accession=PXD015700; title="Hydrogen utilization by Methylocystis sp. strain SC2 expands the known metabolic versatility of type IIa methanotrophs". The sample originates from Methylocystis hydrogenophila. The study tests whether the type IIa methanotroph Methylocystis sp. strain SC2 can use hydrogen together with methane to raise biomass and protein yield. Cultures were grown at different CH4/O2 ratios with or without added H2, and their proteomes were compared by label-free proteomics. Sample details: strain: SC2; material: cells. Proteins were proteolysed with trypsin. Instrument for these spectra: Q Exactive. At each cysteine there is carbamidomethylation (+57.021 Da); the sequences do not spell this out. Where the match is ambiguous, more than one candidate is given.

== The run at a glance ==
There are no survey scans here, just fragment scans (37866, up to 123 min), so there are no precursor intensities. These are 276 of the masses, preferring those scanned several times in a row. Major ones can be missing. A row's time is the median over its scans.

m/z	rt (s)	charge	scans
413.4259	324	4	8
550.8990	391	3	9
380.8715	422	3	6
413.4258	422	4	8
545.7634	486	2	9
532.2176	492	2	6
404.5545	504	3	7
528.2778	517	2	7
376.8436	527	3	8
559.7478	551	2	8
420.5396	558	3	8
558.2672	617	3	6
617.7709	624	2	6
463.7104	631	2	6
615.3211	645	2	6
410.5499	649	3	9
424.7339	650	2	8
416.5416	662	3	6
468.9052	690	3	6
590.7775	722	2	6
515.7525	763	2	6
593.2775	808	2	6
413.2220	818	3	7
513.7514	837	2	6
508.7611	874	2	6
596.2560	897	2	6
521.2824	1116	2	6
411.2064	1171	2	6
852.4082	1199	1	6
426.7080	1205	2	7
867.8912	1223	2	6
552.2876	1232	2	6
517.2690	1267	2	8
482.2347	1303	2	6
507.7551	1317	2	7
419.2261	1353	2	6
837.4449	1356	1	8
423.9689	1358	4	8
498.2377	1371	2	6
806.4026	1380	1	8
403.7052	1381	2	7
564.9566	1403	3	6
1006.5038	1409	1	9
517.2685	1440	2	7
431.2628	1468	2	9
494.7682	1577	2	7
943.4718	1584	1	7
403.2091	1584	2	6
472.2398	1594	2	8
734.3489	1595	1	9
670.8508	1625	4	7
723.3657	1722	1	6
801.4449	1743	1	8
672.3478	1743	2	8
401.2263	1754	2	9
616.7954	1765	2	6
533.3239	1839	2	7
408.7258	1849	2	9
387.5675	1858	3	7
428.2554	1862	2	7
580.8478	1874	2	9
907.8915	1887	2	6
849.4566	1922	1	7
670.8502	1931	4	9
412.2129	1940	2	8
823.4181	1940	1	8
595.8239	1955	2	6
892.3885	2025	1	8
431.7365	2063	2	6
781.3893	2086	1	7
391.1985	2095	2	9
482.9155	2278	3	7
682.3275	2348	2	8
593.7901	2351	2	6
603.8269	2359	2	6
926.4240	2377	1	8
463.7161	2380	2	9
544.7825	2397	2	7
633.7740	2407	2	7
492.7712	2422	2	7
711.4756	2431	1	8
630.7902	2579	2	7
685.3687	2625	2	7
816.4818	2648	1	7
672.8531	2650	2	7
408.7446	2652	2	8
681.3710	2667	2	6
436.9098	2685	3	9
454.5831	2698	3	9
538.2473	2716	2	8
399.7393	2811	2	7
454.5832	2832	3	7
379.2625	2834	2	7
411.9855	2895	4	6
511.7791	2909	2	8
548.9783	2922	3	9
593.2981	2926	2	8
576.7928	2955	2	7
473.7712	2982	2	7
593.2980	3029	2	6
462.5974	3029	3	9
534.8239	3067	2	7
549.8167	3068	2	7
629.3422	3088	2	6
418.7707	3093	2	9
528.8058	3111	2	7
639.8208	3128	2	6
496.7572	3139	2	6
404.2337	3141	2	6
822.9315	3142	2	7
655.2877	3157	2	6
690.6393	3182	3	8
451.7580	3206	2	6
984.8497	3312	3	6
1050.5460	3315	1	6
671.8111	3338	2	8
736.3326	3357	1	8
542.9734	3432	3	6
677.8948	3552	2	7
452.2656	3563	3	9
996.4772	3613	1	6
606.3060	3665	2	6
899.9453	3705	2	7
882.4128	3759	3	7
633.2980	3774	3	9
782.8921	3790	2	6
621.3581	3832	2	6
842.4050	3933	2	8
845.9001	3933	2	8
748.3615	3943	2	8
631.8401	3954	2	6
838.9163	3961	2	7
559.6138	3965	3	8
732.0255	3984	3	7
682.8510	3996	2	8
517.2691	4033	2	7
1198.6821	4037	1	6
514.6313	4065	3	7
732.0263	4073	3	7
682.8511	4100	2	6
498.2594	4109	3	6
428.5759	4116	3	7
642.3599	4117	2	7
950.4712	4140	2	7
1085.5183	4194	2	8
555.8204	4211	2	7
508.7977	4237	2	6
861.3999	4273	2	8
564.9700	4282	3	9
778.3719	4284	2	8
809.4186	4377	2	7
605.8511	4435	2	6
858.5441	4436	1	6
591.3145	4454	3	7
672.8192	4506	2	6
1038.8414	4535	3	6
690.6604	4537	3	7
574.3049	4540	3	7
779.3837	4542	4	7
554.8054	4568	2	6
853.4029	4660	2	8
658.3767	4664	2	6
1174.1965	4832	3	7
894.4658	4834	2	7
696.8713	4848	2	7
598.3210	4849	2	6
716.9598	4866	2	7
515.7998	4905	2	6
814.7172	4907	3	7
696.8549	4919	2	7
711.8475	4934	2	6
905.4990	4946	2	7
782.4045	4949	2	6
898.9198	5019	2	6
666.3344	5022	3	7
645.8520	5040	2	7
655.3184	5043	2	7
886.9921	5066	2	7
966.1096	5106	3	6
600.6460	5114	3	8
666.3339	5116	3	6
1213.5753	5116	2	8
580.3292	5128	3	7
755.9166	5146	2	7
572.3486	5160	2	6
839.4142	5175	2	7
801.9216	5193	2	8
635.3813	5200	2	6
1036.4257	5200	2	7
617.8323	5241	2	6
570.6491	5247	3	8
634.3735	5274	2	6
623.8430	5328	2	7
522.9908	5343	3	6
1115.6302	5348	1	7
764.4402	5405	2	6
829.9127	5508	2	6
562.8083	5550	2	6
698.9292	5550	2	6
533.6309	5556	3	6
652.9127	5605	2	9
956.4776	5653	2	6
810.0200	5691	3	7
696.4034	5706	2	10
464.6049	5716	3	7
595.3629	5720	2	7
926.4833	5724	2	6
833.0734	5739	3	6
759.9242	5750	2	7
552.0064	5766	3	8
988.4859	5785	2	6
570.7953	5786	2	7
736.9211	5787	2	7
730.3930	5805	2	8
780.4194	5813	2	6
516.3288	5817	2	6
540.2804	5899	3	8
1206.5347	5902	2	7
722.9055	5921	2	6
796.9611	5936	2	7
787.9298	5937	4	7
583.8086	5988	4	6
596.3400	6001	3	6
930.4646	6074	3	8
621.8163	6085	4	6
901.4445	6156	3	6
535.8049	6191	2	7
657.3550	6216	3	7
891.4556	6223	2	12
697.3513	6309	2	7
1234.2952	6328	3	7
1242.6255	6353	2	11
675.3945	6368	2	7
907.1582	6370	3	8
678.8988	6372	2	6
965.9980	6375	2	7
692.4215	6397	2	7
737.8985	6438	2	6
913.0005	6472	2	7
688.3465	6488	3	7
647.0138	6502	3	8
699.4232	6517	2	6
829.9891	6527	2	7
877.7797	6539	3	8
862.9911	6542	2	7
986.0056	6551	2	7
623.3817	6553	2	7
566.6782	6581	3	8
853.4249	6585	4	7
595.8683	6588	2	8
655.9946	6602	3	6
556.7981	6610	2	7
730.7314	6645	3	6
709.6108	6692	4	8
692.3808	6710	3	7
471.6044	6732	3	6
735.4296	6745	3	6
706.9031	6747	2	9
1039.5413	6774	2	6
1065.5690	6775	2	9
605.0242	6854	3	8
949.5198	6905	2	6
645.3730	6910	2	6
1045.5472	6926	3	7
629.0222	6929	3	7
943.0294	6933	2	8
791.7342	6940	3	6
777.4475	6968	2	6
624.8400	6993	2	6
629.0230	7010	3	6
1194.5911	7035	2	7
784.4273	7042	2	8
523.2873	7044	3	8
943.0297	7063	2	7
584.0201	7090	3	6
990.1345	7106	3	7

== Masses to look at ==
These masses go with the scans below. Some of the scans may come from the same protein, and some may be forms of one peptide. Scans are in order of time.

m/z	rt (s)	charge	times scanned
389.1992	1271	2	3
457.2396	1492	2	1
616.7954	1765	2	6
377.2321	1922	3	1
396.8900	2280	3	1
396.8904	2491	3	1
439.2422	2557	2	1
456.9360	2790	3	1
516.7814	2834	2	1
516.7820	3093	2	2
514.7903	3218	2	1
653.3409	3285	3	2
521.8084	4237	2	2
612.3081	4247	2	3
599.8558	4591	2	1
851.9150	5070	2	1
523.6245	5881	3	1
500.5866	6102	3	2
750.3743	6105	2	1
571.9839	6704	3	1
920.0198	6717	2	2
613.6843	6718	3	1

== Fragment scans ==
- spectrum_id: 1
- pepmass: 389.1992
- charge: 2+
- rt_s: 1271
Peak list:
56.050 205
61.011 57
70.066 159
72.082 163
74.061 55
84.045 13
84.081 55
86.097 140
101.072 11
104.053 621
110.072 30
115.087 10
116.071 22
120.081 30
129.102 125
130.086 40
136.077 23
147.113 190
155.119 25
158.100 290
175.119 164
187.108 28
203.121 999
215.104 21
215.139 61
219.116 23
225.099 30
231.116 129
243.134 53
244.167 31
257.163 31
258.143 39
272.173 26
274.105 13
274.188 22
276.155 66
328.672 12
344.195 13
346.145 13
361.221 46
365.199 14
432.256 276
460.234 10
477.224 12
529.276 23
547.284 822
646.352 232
Top hit: MVDASVR
Chance of being right: 0.99
Assignments: 203.12 -> a2; 547.28 -> y5; 104.05 -> Imm-M; 432.26 -> y4; 646.35 -> y6; 175.12 -> y1; 72.08 -> Imm-V; 231.12 -> b2; 361.22 -> y3; 258.14 -> internal ASV; 257.16 -> y2-NH3; 187.11 -> internal SV; 529.28 -> y5-H2O; 274.19 -> y2; 215.10 -> internal VD; 274.11 -> internal DAS; 344.20 -> y3-NH3; 346.15 -> b3

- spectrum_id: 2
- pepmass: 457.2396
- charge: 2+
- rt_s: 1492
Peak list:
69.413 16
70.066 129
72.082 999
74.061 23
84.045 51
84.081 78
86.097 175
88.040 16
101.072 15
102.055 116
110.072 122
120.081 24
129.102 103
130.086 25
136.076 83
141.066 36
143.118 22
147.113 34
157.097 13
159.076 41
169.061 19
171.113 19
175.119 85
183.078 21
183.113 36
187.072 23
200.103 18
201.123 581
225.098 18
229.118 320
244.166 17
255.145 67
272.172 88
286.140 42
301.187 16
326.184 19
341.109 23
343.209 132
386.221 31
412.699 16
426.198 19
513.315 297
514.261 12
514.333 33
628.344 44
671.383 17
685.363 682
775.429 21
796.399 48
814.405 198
Top hit: VEGDGLAPR
Chance of being right: 0.99
Assignments: 72.08 -> Imm-V; 685.36 -> y7; 201.12 -> a2; 229.12 -> b2; 513.32 -> y5; 814.41 -> y8; 86.10 -> Imm-L/I; 343.21 -> y3; 70.07 -> Imm-P; 102.06 -> Imm-E; 272.17 -> y2; 175.12 -> y1; 255.15 -> y2-NH3; 84.05 -> Imm-E-H2O; 796.40 -> y8-H2O; 628.34 -> y6; 286.14 -> b3; 159.08 -> internal EG-CO; 187.07 -> internal EG; 143.12 -> internal GL-CO; 169.06 -> internal EG-H2O; 171.11 -> internal GL; 326.18 -> y3-NH3; 88.04 -> Imm-D

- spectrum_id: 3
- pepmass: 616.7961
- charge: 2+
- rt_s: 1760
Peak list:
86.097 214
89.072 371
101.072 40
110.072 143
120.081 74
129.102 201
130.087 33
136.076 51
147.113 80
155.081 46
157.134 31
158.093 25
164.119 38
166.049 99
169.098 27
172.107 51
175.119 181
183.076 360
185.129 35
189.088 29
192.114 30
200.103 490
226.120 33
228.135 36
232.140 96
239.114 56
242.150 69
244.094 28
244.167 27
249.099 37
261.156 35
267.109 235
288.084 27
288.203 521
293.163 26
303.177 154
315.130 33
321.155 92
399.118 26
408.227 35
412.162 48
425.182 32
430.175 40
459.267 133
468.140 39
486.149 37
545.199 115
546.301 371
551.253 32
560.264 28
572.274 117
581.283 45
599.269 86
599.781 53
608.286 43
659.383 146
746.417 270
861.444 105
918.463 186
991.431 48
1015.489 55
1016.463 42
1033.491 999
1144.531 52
Top hit: AQDGDSLSGVAGR
Chance of being right: 0.99
Assignments: 1033.49 -> y11; 200.10 -> b2; 546.30 -> y6; 183.08 -> b2-NH3; 746.42 -> y8; 86.10 -> Imm-L/I; 918.46 -> y10; 175.12 -> y1; 303.18 -> y3; 659.38 -> y7; 459.27 -> y5; 572.27 -> y12-H2O++; 861.44 -> y9; 232.14 -> y2; 1015.49 -> y11-H2O; 1144.53 -> y12-NH3; 172.11 -> a2; 581.28 -> y12++; 608.29 -> precursor-NH3++; 1016.46 -> y11-NH3; 101.07 -> Imm-Q; 228.14 -> internal GVA; 315.13 -> b3; 244.09 -> internal QD; 288.08 -> internal DGD; 158.09 -> y1-NH3

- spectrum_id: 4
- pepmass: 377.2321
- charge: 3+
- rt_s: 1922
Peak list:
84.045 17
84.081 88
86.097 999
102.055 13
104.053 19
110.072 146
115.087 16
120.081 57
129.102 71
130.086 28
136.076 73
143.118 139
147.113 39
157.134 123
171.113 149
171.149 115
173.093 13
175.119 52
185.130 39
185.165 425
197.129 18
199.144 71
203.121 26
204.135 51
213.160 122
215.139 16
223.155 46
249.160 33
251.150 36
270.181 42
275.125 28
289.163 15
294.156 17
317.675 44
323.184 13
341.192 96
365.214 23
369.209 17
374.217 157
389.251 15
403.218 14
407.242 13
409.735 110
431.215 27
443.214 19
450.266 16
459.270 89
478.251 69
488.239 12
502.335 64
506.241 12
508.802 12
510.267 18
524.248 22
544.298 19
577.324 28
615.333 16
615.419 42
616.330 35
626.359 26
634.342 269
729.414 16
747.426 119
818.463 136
Top hit: IVVAIGVHHGK
Chance of being right: 0.99
Assignments: 86.10 -> Imm-L/I; 185.17 -> a2; 634.34 -> y6; 374.22 -> y7++; 171.11 -> internal VA; 110.07 -> Imm-H; 143.12 -> internal VA-CO; 818.46 -> y8; 157.13 -> internal AI-CO; 213.16 -> b2; 747.43 -> y7; 171.15 -> internal VV-CO; 409.74 -> y8++; 341.19 -> y3; 459.27 -> y9++; 84.08 -> Imm-K-NH3; 199.14 -> internal VV; 129.10 -> y1-H2O; 478.25 -> y4; 204.14 -> y2; 317.68 -> y6++; 270.18 -> internal VVA; 147.11 -> y1; 185.13 -> internal AI; 577.32 -> y5; 130.09 -> y1-NH3; 275.13 -> internal HH; 431.22 -> internal GVHH; 294.16 -> internal GVH; 289.16 -> y5++; 323.18 -> y3-H2O; 407.24 -> internal IGVH; 508.80 -> y10++

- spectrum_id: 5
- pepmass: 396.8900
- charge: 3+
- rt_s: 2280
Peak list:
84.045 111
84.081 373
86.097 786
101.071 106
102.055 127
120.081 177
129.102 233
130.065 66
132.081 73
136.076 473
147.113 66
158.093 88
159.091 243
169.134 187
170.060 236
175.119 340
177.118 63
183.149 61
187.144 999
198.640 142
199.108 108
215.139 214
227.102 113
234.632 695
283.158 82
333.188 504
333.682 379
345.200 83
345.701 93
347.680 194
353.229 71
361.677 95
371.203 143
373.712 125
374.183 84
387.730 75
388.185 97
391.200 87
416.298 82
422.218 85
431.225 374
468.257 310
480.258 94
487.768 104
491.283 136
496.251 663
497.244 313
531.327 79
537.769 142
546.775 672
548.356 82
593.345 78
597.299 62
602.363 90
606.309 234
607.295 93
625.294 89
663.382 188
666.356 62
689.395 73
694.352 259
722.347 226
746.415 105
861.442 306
Top hit: TLLDGSADLKR
Chance of being right: 0.99
Assignments: 187.14 -> a2; 86.10 -> Imm-L/I; 431.23 -> y8++; 84.08 -> Imm-K-NH3; 175.12 -> y1; 861.44 -> y8; 215.14 -> b2; 373.71 -> y7++; 746.42 -> y7; 487.77 -> y9++; 602.36 -> y5; 158.09 -> y1-NH3; 422.22 -> y8-H2O++; 345.20 -> y6++; 416.30 -> y3; 531.33 -> y4; 689.40 -> y6

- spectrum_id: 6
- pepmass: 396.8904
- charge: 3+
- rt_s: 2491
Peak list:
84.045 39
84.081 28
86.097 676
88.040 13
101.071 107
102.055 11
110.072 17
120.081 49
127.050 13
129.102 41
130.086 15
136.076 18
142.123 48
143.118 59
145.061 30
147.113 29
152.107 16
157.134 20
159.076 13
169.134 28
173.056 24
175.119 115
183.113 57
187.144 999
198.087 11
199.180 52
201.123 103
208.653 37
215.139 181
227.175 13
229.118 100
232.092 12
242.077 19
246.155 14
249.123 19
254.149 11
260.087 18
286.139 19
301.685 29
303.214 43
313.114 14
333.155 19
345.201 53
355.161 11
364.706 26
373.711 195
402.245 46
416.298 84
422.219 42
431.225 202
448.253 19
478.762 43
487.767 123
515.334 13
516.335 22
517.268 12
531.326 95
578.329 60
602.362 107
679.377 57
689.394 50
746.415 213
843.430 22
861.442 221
The same precursor as scan 5, but 4 min later. Recurring here: scan 5's y5, y6, y6++, y7, y7++, y8, y8++ and y9++.
Top hit: TLLDGSADLKR
Chance of being right: 0.99
Assignments: 187.14 -> a2; 86.10 -> Imm-L/I; 861.44 -> y8; 746.42 -> y7; 431.23 -> y8++; 373.71 -> y7++; 215.14 -> b2; 487.77 -> y9++; 175.12 -> y1; 602.36 -> y5; 201.12 -> internal LD-CO; 229.12 -> internal LD; 531.33 -> y4; 416.30 -> y3; 345.20 -> y6++; 199.18 -> internal LL-CO; 689.39 -> y6; 478.76 -> y9-H2O++; 303.21 -> y2; 422.22 -> y8-H2O++; 208.65 -> y3++; 145.06 -> internal GS; 301.69 -> y5++; 84.08 -> Imm-K-NH3; 364.71 -> y7-H2O++; 173.06 -> internal DG; 843.43 -> y8-H2O; 242.08 -> internal DGS-H2O; 286.14 -> internal LDG; 260.09 -> internal DGS; 88.04 -> Imm-D; 227.18 -> internal LL; 127.05 -> internal GS-H2O; 159.08 -> internal SA

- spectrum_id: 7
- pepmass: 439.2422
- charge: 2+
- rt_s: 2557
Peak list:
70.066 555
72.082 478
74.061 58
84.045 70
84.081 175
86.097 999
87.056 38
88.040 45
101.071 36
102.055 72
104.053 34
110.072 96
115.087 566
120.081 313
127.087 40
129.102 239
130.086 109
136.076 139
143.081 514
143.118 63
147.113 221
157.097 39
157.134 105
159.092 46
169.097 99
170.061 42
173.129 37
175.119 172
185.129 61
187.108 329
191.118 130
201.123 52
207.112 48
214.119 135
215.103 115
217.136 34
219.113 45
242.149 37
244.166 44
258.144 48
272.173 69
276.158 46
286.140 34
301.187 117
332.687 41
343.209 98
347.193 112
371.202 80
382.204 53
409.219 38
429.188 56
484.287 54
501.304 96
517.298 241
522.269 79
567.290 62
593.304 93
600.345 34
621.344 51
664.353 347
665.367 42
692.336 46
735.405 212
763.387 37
Top hit: AAAFGLAEK
Chance of being right: 0.99
Assignments: 86.10 -> Imm-L/I; 115.09 -> a2; 143.08 -> b2; 120.08 -> Imm-F; 517.30 -> y5; 129.10 -> y1-H2O; 147.11 -> y1; 735.41 -> y7; 84.08 -> Imm-K-NH3; 214.12 -> b3; 191.12 -> internal AF-CO; 347.19 -> y3; 130.09 -> y1-NH3; 157.13 -> internal LA-CO; 102.06 -> Imm-E; 84.05 -> Imm-E-H2O; 185.13 -> internal LA; 258.14 -> y2-H2O; 276.16 -> y2; 219.11 -> internal AF; 332.69 -> y6++; 242.15 -> internal GLA

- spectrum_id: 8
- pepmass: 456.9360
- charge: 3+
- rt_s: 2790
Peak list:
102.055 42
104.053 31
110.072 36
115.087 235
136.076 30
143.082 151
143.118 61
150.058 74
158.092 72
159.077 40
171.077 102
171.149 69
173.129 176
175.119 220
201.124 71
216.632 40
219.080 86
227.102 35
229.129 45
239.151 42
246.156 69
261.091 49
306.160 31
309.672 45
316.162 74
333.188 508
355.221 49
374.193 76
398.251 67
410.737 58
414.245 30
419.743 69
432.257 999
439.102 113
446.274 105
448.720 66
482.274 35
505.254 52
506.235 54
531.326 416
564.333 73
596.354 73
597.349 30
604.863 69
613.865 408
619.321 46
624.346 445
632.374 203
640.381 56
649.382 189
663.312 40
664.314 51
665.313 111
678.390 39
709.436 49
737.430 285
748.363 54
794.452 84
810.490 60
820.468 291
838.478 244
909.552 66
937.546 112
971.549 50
Top hit: AAVRPELTVVSAR
Chance of being right: 0.99
Assignments: 432.26 -> y4; 333.19 -> y3; 624.35 -> b6; 531.33 -> y5; 613.87 -> y11++; 820.47 -> b8-H2O; 737.43 -> b7; 838.48 -> b8; 115.09 -> a2; 175.12 -> y1; 632.37 -> y6; 649.38 -> y12++; 173.13 -> internal TV-CO; 143.08 -> b2; 937.55 -> b9; 316.16 -> y3-NH3; 564.33 -> y10++; 596.35 -> a6; 158.09 -> y1-NH3; 201.12 -> internal TV; 419.74 -> b8++; 604.86 -> y11-H2O++; 246.16 -> y2; 398.25 -> b4; 909.55 -> a9; 410.74 -> b8-H2O++; 640.38 -> y12-H2O++; 971.55 -> y9; 709.44 -> a7; 229.13 -> y2-NH3; 239.15 -> b5-H2O++; 102.06 -> Imm-E; 216.63 -> y4++; 159.08 -> internal SA; 227.10 -> internal PE; 482.27 -> internal VRPE; 414.25 -> y4-H2O

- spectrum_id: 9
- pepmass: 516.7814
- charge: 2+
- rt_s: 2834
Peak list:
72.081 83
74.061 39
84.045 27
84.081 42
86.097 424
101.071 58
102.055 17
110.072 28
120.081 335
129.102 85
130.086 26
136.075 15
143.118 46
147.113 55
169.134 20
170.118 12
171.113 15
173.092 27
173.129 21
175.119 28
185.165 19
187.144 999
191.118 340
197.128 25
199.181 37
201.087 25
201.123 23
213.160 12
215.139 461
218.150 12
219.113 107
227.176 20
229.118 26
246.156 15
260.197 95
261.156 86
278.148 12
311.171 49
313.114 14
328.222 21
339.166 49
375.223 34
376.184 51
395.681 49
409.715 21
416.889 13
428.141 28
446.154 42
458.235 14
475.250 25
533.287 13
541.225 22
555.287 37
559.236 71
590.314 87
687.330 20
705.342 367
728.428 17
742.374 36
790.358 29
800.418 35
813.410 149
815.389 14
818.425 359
Compared with scan 5, this peptide measures about 156.10 Da lighter. Recurring here: that scan's b2. Shifted by that mass, divided by the ion's charge: that scan's y3 to 260.20 (y2 here), y4 to 375.22 (y3 here), y7 to 590.31 (y6 here), y8 to 705.34 (y7 here), y9++ to 409.72 (y8++ here).
Top hit: TLLDGSADLK
Chance of being right: 0.99
Assignments: 187.14 -> a2; 215.14 -> b2; 86.10 -> Imm-L/I; 705.34 -> y7; 818.43 -> y8; 260.20 -> y2; 590.31 -> y6; 129.10 -> y1-H2O; 147.11 -> y1; 84.08 -> Imm-K-NH3; 74.06 -> a1; 199.18 -> internal LL-CO; 800.42 -> y8-H2O; 375.22 -> y3; 130.09 -> y1-NH3; 229.12 -> internal LD; 197.13 -> b2-H2O; 201.12 -> internal LD-CO; 328.22 -> b3; 409.72 -> y8++; 227.18 -> internal LL; 687.33 -> y7-H2O

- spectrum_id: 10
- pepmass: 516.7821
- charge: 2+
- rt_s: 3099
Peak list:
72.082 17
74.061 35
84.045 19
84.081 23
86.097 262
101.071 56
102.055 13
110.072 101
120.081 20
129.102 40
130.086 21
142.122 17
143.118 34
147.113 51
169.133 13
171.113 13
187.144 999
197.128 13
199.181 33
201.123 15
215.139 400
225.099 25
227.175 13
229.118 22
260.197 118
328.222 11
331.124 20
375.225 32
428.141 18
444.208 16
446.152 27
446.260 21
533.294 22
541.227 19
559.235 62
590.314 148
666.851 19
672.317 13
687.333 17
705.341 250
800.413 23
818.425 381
Same precursor as scan 9, but 4 min later. Recurring here: that scan's b2, b3, y1, y2, y3, y6, y7 and y8.
Top hit: TLLDGSADLK
Chance of being right: 0.99
Assignments: 187.14 -> a2; 215.14 -> b2; 818.43 -> y8; 86.10 -> Imm-L/I; 705.34 -> y7; 590.31 -> y6; 260.20 -> y2; 147.11 -> y1; 129.10 -> y1-H2O; 74.06 -> a1; 199.18 -> internal LL-CO; 375.23 -> y3; 84.08 -> Imm-K-NH3; 800.41 -> y8-H2O; 229.12 -> internal LD; 533.29 -> y5; 446.26 -> y4; 130.09 -> y1-NH3; 331.12 -> internal DGSA; 687.33 -> y7-H2O; 201.12 -> internal LD-CO; 227.18 -> internal LL; 197.13 -> b2-H2O; 328.22 -> b3

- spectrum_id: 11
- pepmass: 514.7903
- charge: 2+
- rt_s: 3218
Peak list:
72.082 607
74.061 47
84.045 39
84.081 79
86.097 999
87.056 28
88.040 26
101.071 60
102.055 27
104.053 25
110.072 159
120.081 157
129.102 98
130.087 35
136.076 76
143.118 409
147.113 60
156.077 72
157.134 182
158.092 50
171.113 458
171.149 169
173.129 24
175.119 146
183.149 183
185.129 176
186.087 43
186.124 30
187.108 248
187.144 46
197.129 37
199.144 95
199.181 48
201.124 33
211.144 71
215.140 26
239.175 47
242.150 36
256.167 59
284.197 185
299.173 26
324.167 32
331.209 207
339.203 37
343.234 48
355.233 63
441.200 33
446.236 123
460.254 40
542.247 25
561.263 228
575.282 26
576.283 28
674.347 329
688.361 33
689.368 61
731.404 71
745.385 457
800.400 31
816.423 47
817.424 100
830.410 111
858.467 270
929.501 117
Top hit: VALAIDDGVR
Chance of being right: 0.99
Assignments: 86.10 -> Imm-L/I; 72.08 -> Imm-V; 171.11 -> b2; 745.39 -> y7; 143.12 -> a2; 674.35 -> y6; 858.47 -> y8; 561.26 -> y5; 331.21 -> y3; 284.20 -> b3; 157.13 -> internal AL-CO; 185.13 -> internal AL; 175.12 -> y1; 446.24 -> y4; 929.50 -> y9; 355.23 -> b4; 256.17 -> internal ALA; 158.09 -> y1-NH3; 88.04 -> Imm-D

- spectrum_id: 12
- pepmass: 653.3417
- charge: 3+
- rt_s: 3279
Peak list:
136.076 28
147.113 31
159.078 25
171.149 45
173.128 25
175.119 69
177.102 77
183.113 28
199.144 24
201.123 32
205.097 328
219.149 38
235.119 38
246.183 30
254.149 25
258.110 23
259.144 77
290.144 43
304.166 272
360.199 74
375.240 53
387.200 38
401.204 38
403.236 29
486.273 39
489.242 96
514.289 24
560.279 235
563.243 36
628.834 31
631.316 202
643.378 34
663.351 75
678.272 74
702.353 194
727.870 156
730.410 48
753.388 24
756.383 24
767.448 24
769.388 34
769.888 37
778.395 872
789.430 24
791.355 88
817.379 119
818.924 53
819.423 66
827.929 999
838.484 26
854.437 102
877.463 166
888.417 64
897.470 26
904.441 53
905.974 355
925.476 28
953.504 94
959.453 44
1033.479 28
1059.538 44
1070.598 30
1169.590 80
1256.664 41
Top hit: FGVVTERPLAADAAAENAR
Chance of being right: 0.99
Assignments: 827.93 -> y16++; 778.40 -> y15++; 905.97 -> y18++; 205.10 -> b2; 304.17 -> b3; 560.28 -> y5; 631.32 -> y6; 702.35 -> y7; 877.46 -> y17++; 727.87 -> y14++; 817.38 -> y8; 489.24 -> y4; 1169.59 -> y12; 177.10 -> a2; 663.35 -> y13++; 360.20 -> y3; 175.12 -> y1; 819.42 -> y16-NH3++; 888.42 -> y9; 375.24 -> a4; 818.92 -> y16-H2O++; 171.15 -> internal VV-CO; 959.45 -> y10; 1256.66 -> b12; 486.27 -> b5-H2O; 387.20 -> internal TER; 769.89 -> y15-NH3++; 769.39 -> y15-H2O++; 201.12 -> internal VT; 628.83 -> b12++; 1070.60 -> b10; 403.24 -> b4; 183.11 -> internal VT-H2O; 173.13 -> internal VT-CO; 199.14 -> internal VV; 789.43 -> b7; 258.11 -> internal AAD

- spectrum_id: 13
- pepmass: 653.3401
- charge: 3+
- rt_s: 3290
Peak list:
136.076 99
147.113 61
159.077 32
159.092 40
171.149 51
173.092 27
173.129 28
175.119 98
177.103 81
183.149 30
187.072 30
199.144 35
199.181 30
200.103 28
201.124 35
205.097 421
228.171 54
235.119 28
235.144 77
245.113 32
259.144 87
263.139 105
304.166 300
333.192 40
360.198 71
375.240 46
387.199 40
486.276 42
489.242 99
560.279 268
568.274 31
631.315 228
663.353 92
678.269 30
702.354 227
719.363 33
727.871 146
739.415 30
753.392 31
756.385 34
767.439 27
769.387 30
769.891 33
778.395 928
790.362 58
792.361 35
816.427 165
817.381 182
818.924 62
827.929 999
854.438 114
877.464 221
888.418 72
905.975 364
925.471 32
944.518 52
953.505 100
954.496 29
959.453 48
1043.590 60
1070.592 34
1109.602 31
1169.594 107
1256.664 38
The same precursor as scan 12 and at about the same time. Recurring here: that scan's y10, y12, y13++, y14++, y15++, y16++, y17++ and y18++.
Top hit: FGVVTERPLAADAAAENAR
Chance of being right: 0.99
Assignments: 827.93 -> y16++; 778.40 -> y15++; 205.10 -> b2; 905.98 -> y18++; 304.17 -> b3; 560.28 -> y5; 631.32 -> y6; 702.35 -> y7; 877.46 -> y17++; 817.38 -> y8; 727.87 -> y14++; 1169.59 -> y12; 489.24 -> y4; 175.12 -> y1; 663.35 -> y13++; 177.10 -> a2; 888.42 -> y9; 360.20 -> y3; 818.92 -> y16-H2O++; 171.15 -> internal VV-CO; 959.45 -> y10; 486.28 -> b5-H2O; 387.20 -> internal TER; 1256.66 -> b12; 199.14 -> internal VV; 201.12 -> internal VT; 1070.59 -> b10; 719.36 -> y14-NH3++; 769.89 -> y15-H2O++ M+1; 159.08 -> internal AD-CO; 187.07 -> internal AD; 769.39 -> y15-H2O++; 173.13 -> internal VT-CO

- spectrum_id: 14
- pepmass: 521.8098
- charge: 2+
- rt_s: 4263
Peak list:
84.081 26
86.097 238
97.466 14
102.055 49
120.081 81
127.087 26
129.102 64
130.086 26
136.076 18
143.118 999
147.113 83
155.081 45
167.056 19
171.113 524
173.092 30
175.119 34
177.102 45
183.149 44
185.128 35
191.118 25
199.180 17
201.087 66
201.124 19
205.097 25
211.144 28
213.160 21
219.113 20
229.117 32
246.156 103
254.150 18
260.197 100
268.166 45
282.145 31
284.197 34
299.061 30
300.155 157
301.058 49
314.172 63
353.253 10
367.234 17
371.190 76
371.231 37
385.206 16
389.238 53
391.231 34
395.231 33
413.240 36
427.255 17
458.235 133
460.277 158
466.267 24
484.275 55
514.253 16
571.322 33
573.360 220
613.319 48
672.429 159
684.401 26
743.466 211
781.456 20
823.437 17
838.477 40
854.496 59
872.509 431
Top hit: AVEAVLAELK
Chance of being right: 0.99
Assignments: 143.12 -> a2; 171.11 -> b2; 872.51 -> y8; 86.10 -> Imm-L/I; 573.36 -> y5; 743.47 -> y7; 672.43 -> y6; 460.28 -> y4; 300.16 -> b3; 260.20 -> y2; 147.11 -> y1; 371.19 -> b4; 201.09 -> internal EA; 129.10 -> y1-H2O; 314.17 -> internal LAE; 854.50 -> y8-H2O; 389.24 -> y3; 102.06 -> Imm-E; 371.23 -> y3-H2O; 413.24 -> internal EAVL; 185.13 -> internal LA; 284.20 -> internal AVL; 229.12 -> internal VE; 282.15 -> b3-H2O; 173.09 -> internal EA-CO; 130.09 -> y1-NH3; 84.08 -> Imm-K-NH3; 213.16 -> internal VL; 201.12 -> internal VE-CO; 427.26 -> internal LAEL

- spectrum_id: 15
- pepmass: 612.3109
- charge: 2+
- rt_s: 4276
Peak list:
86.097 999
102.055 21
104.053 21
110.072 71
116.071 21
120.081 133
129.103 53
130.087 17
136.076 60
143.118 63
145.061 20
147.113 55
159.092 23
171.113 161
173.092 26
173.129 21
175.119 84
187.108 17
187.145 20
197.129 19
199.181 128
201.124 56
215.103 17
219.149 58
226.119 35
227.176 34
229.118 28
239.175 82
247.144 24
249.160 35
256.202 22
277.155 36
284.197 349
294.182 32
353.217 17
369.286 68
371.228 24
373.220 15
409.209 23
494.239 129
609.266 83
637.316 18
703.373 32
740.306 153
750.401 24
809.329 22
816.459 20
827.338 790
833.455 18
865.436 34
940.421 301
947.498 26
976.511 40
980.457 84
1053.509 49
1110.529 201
Top hit: IGLISMDSTMR
Chance of being right: 0.99
Assignments: 86.10 -> Imm-L/I; 827.34 -> y7; 284.20 -> b3; 940.42 -> y8; 1110.53 -> y10; 171.11 -> b2; 740.31 -> y6; 494.24 -> y4; 199.18 -> internal LI-CO; 175.12 -> y1; 609.27 -> y5; 143.12 -> a2; 201.12 -> internal IS; 1053.51 -> y9; 227.18 -> internal LI; 371.23 -> internal GLIS; 809.33 -> y7-H2O; 256.20 -> a3; 104.05 -> Imm-M; 173.13 -> internal IS-CO

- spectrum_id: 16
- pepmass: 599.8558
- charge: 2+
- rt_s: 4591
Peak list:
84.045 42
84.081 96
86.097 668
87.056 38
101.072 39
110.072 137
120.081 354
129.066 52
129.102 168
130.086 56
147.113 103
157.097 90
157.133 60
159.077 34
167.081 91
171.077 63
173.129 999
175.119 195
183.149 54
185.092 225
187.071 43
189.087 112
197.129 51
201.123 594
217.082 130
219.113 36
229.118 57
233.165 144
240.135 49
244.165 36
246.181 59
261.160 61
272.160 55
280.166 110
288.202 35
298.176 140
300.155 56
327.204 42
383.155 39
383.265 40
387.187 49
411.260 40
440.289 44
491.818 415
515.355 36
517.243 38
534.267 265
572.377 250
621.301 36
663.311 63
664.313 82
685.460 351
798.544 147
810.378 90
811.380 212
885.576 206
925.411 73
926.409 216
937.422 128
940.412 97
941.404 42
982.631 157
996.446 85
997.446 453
Top hit: TDPSIIGGIVVK
Chance of being right: 0.99
Assignments: 86.10 -> Imm-L/I; 491.82 -> y10++; 685.46 -> y7; 572.38 -> y6; 885.58 -> y9; 129.10 -> y1-H2O; 982.63 -> y10; 798.54 -> y8; 298.18 -> internal PSI; 217.08 -> b2; 189.09 -> a2; 280.17 -> internal PSI-H2O; 147.11 -> y1; 84.08 -> Imm-K-NH3; 246.18 -> y2; 130.09 -> y1-NH3; 327.20 -> internal GGIV; 411.26 -> internal PSII; 383.16 -> b4-H2O; 515.36 -> y5

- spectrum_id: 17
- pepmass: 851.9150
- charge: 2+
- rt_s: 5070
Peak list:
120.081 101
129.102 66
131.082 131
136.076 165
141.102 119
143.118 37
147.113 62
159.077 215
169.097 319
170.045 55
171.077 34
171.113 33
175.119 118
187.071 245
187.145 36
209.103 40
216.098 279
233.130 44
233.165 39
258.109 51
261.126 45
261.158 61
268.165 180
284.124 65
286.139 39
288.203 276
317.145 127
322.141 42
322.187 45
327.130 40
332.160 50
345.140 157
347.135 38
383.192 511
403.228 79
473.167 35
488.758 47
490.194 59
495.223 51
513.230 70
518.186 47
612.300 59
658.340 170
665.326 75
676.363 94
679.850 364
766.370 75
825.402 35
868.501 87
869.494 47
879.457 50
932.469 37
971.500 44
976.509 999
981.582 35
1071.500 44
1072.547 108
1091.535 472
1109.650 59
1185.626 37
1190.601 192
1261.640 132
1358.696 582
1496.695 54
Top hit: SAGEPAVDPLTFDDLR
Chance of being right: 0.99
Assignments: 976.51 -> y8; 1358.70 -> y12; 383.19 -> internal PAVD; 1091.54 -> y9; 679.85 -> y12++; 169.10 -> internal PA; 216.10 -> b3; 288.20 -> y2; 187.07 -> internal GE; 159.08 -> b2; 1190.60 -> y10; 268.17 -> internal PAV; 345.14 -> b4; 1261.64 -> y11; 131.08 -> a2; 317.15 -> a4; 141.10 -> internal PA-CO; 175.12 -> y1; 120.08 -> Imm-F; 403.23 -> y3; 665.33 -> y5; 766.37 -> y6; 513.23 -> b6; 284.12 -> internal GEP; 612.30 -> b7; 495.22 -> b6-H2O; 258.11 -> internal AGE; 879.46 -> y7; 488.76 -> y8++; 327.13 -> b4-H2O; 286.14 -> internal AVD; 143.12 -> internal AV-CO; 171.11 -> internal AV

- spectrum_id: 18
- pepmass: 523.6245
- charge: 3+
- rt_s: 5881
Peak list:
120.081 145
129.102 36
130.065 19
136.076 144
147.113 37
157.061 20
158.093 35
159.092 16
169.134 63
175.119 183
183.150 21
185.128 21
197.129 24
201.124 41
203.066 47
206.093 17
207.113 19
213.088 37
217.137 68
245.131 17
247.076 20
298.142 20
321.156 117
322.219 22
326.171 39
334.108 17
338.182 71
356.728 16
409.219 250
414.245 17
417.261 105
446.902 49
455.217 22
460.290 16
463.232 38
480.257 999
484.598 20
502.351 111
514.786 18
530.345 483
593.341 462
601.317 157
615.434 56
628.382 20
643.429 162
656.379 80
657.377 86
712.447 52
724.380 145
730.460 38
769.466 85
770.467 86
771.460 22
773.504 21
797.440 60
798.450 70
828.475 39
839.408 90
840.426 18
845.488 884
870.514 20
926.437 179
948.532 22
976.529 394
Top hit: R(me)LFVISDMIAAYR
Chance of being right: 0.65
Assignments: 480.26 -> y4; 845.49 -> b7; 530.35 -> b4; 593.34 -> y5; 976.53 -> b8; 409.22 -> y3; 175.12 -> y1; 926.44 -> y8; 643.43 -> b5; 724.38 -> y6; 120.08 -> Imm-F; 136.08 -> Imm-Y; 321.16 -> y2-NH3; 502.35 -> a4; 839.41 -> y7; 338.18 -> y2; 217.14 -> internal MI-CO; 615.43 -> a5; 712.45 -> b6-H2O; 203.07 -> internal SD; 201.12 -> internal IS; 730.46 -> b6; 463.23 -> y4-NH3; 158.09 -> y1-NH3; 948.53 -> a8; 322.22 -> b5++; 185.13 -> internal IA; 247.08 -> internal DM; 245.13 -> internal MI; 414.25 -> b3-NH3; 334.11 -> internal SDM; 356.73 -> b6-H2O++

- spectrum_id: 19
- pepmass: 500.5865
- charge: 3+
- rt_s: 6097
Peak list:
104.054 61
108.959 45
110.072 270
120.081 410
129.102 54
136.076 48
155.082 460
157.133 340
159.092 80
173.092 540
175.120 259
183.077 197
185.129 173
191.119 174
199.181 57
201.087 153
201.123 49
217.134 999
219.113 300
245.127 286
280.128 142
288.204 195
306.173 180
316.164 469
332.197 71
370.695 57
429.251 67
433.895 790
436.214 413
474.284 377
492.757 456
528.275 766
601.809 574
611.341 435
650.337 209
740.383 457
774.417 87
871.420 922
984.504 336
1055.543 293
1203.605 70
Top hit: EAPFAIMEHWLR
Chance of being right: 0.99
Assignments: 217.13 -> internal PF-CO; 871.42 -> y6; 433.90 -> y10+++; 528.28 -> y8++; 601.81 -> y9++; 173.09 -> a2; 316.16 -> internal APF; 740.38 -> y5; 492.76 -> y7++; 611.34 -> y4; 436.21 -> y6++; 120.08 -> Imm-F; 474.28 -> y3; 157.13 -> internal AI-CO; 984.50 -> y7; 219.11 -> internal FA; 1055.54 -> y8; 245.13 -> internal PF; 110.07 -> Imm-H; 175.12 -> y1; 650.34 -> y10++; 183.08 -> b2-H2O; 288.20 -> y2; 306.17 -> y4++; 191.12 -> internal FA-CO; 185.13 -> internal AI; 201.09 -> b2; 280.13 -> b3-H2O; 159.09 -> Imm-W; 332.20 -> internal FAI; 429.25 -> internal PFAI; 104.05 -> Imm-M; 370.70 -> y5++

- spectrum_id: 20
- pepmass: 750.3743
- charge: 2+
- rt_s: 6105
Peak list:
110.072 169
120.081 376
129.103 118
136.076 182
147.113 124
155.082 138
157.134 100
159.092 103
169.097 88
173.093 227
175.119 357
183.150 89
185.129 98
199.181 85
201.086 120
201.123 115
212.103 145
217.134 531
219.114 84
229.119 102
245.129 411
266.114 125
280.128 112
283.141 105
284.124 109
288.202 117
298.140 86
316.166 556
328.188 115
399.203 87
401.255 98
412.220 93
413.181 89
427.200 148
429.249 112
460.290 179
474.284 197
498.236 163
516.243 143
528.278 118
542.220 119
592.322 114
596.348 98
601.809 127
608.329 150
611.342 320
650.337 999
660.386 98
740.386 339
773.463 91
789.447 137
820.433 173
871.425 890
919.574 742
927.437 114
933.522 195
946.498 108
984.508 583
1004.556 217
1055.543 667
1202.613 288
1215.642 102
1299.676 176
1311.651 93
The same neutral mass as scan 19, in a different charge state and at about the same time. Recurring here: scan 19's y4, y5, y6, y7, y8, y8++, y9++ and y10++.
Top hit: EAPFAIMEHWLR
Chance of being right: 0.99
Assignments: 650.34 -> y10++; 871.43 -> y6; 1055.54 -> y8; 984.51 -> y7; 316.17 -> internal APF; 217.13 -> internal PF-CO; 245.13 -> internal PF; 120.08 -> Imm-F; 175.12 -> y1; 740.39 -> y5; 611.34 -> y4; 1202.61 -> y9; 173.09 -> a2; 474.28 -> y3; 1299.68 -> y10; 110.07 -> Imm-H; 498.24 -> b5-H2O; 427.20 -> b4-H2O; 516.24 -> b5; 601.81 -> y9++; 201.09 -> b2; 528.28 -> y8++; 288.20 -> y2; 429.25 -> internal PFAI; 280.13 -> b3-H2O; 159.09 -> Imm-W; 157.13 -> internal AI-CO; 185.13 -> internal AI; 169.10 -> internal AP; 298.14 -> b3; 219.11 -> internal FA
Probably co-isolated: NNIHIIDLAQTVPLLHQALK (3+), giving 147.11 -> y1; 592.32 -> b5; 596.35 -> y5; 820.43 -> b7; 919.57 -> y8; 1004.56 -> b9

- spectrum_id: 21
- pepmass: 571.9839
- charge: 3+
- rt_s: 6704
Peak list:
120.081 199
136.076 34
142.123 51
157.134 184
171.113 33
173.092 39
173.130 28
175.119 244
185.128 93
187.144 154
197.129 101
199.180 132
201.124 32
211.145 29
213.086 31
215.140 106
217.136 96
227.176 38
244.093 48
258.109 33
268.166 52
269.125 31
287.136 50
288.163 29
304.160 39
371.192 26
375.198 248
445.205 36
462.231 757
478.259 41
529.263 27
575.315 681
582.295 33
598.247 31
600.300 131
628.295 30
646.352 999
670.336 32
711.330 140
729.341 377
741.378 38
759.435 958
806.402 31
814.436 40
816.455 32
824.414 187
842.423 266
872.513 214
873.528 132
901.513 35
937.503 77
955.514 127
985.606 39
Top hit: LTAADGAELILALSAER
Chance of being right: 0.99
Assignments: 646.35 -> y6; 759.44 -> y7; 462.23 -> y4; 575.32 -> y5; 729.34 -> b8; 842.42 -> b9; 375.20 -> y3; 175.12 -> y1; 872.51 -> y8; 824.41 -> b9-H2O; 157.13 -> internal LA-CO; 187.14 -> a2; 711.33 -> b8-H2O; 199.18 -> internal LI-CO; 600.30 -> b7; 955.51 -> b10; 215.14 -> b2; 197.13 -> b2-H2O; 185.13 -> internal LA; 937.50 -> b10-H2O; 268.17 -> b3-H2O; 287.14 -> y2-NH3; 244.09 -> internal ADG; 814.44 -> a9; 173.09 -> internal TA; 304.16 -> y2; 985.61 -> y9; 227.18 -> internal LI; 445.21 -> y4-NH3; 582.30 -> b7-H2O; 258.11 -> internal AAD; 201.12 -> internal LS; 288.16 -> y5++; 173.13 -> internal LS-CO; 529.26 -> b6; 371.19 -> internal GAEL

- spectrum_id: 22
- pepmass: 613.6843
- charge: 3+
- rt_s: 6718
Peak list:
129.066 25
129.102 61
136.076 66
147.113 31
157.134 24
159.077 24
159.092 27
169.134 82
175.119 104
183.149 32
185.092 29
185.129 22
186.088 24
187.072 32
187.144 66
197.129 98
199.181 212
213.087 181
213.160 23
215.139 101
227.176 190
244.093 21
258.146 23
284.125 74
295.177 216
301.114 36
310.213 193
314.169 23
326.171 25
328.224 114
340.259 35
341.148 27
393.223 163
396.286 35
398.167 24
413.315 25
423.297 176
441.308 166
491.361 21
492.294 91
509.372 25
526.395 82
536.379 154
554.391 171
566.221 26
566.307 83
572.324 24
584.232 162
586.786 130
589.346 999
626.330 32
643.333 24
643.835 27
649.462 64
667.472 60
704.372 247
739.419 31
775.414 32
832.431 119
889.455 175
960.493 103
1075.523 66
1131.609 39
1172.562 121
Top hit: LLLTLLPDAGGADPVAFR
Chance of being right: 0.99
Assignments: 589.35 -> y5; 704.37 -> y6; 295.18 -> y5++; 199.18 -> a2; 310.21 -> internal LLT-H2O; 227.18 -> b2; 213.09 -> internal PD; 423.30 -> b4-H2O; 889.46 -> y9; 554.39 -> b5; 441.31 -> b4; 393.22 -> y3; 536.38 -> b5-H2O; 586.79 -> y12++; 1172.56 -> y12; 832.43 -> y8; 328.22 -> internal LLT; 175.12 -> y1; 960.49 -> y10; 215.14 -> internal LT; 197.13 -> internal PV; 492.29 -> y4; 526.40 -> a5; 169.13 -> internal PV-CO; 284.13 -> internal PDA; 187.14 -> internal LT-CO; 1075.52 -> y11; 649.46 -> b6-H2O; 667.47 -> b6; 301.11 -> internal DAGG; 340.26 -> b3; 775.41 -> y7; 187.07 -> internal DA; 185.09 -> internal PD-CO; 643.84 -> y13++ M+1; 341.15 -> internal PDAG; 129.07 -> internal AG; 326.17 -> internal LPD; 413.32 -> a4; 159.08 -> internal DA-CO; 572.32 -> y5-NH3; 186.09 -> internal AGG; 643.33 -> y13++; 398.17 -> internal PDAGG; 244.09 -> internal DAG

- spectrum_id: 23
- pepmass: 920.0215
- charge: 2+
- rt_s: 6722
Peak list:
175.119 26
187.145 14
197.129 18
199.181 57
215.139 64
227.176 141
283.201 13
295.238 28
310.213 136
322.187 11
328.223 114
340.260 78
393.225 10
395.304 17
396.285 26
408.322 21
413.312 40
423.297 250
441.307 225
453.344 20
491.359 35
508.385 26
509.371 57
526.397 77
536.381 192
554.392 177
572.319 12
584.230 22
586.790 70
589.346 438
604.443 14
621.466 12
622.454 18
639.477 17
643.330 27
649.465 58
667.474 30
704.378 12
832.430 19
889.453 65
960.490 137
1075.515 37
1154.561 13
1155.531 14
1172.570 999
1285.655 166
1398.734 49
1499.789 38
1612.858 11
Same neutral mass as scan 22, at another charge and at about the same time. The peaks in common include that scan's y6, y8, y9, y10, y11, y12, y12++ and y13++.
Top hit: LLLTLLPDAGGADPVAFR
Chance of being right: 0.99
Assignments: 1172.57 -> y12; 589.35 -> y5; 423.30 -> b4-H2O; 441.31 -> b4; 536.38 -> b5-H2O; 554.39 -> b5; 1285.66 -> y13; 227.18 -> b2; 960.49 -> y10; 310.21 -> internal LLT-H2O; 328.22 -> internal LLT; 340.26 -> b3; 526.40 -> a5; 586.79 -> y12++; 889.45 -> y9; 215.14 -> internal LT; 649.47 -> b6-H2O; 199.18 -> a2; 1398.73 -> y14; 413.31 -> a4; 1499.79 -> y15; 1075.52 -> y11; 667.47 -> b6; 643.33 -> y13++; 175.12 -> y1; 832.43 -> y8; 197.13 -> internal PV; 639.48 -> a6; 187.15 -> internal LT-CO; 1154.56 -> y12-H2O; 704.38 -> y6; 572.32 -> y5-NH3; 1612.86 -> y16; 322.19 -> y2; 393.23 -> y3

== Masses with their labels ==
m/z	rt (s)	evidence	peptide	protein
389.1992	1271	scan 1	MVDASVR	atpH
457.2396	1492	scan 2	VEGDGLAPR	Uncharacterized protein (A0A3G8M8K1)
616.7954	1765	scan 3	AQDGDSLSGVAGR	atpH
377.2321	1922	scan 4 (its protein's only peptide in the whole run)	IVVAIGVHHGK	coaD (rests on one peptide)
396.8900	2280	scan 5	TLLDGSADLKR	atpH
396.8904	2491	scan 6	TLLDGSADLKR	atpH
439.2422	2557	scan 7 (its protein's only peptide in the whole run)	AAAFGLAEK	Surface-adhesin protein E-like domain-containing protein (A0ABX6EMJ8) (rests on one peptide)
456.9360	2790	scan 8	AAVRPELTVVSAR	Uncharacterized protein (A0A3G8M8K1)
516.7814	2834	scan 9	TLLDGSADLK	atpH
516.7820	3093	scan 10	TLLDGSADLK	atpH
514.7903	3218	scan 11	VALAIDDGVR	Uncharacterized protein (A0A3G8M8K1)
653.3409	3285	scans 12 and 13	FGVVTERPLAADAAAENAR	DUF541 domain-containing protein (A0A3G8M2M9)
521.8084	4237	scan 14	AVEAVLAELK	DUF541 domain-containing protein (A0A3G8M2M9)
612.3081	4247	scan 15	IGLISMDSTMR	Peptidase (A0A3G8M2N2)
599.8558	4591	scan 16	TDPSIIGGIVVK	a variant or close relative of atpH
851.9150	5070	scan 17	SAGEPAVDPLTFDDLR	Uncharacterized protein (A0A3G8M8K1)
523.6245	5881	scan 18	R(me)LFVISDMIAAYR (uncertain)	atpH, if the peptide is right
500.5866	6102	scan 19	EAPFAIMEHWLR	Uncharacterized protein (A0A3G8M8K1)
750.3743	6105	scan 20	EAPFAIMEHWLR	Uncharacterized protein (A0A3G8M8K1)
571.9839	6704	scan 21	LTAADGAELILALSAER	a variant or close relative of Uncharacterized protein (A0A3G8M8K1)
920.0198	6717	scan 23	LLLTLLPDAGGADPVAFR	Uncharacterized protein (A0A3G8M8K1)
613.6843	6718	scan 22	LLLTLLPDAGGADPVAFR	Uncharacterized protein (A0A3G8M8K1)

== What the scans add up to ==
- Scans 1, 3, 5, 6, 9, 10 and 16: 5 peptides of ATP synthase subunit delta (atpH, A0ABX6ELT2, Methylocystis rosea) or of its close relatives. Scan 18 may belong here too.
- Scans 2, 8, 11, 17, 19, 20, 21, 22 and 23: 7 peptides of Uncharacterized protein (EHO51_13450, A0A3G8M8K1, Methylocystis rosea) or of its close relatives.
- Scans 12, 13 and 14: 2 peptides of DUF541 domain-containing protein (EHO51_05475, A0A3G8M2M9, Methylocystis rosea). These scans cover residues 50-78 of its 240 residues.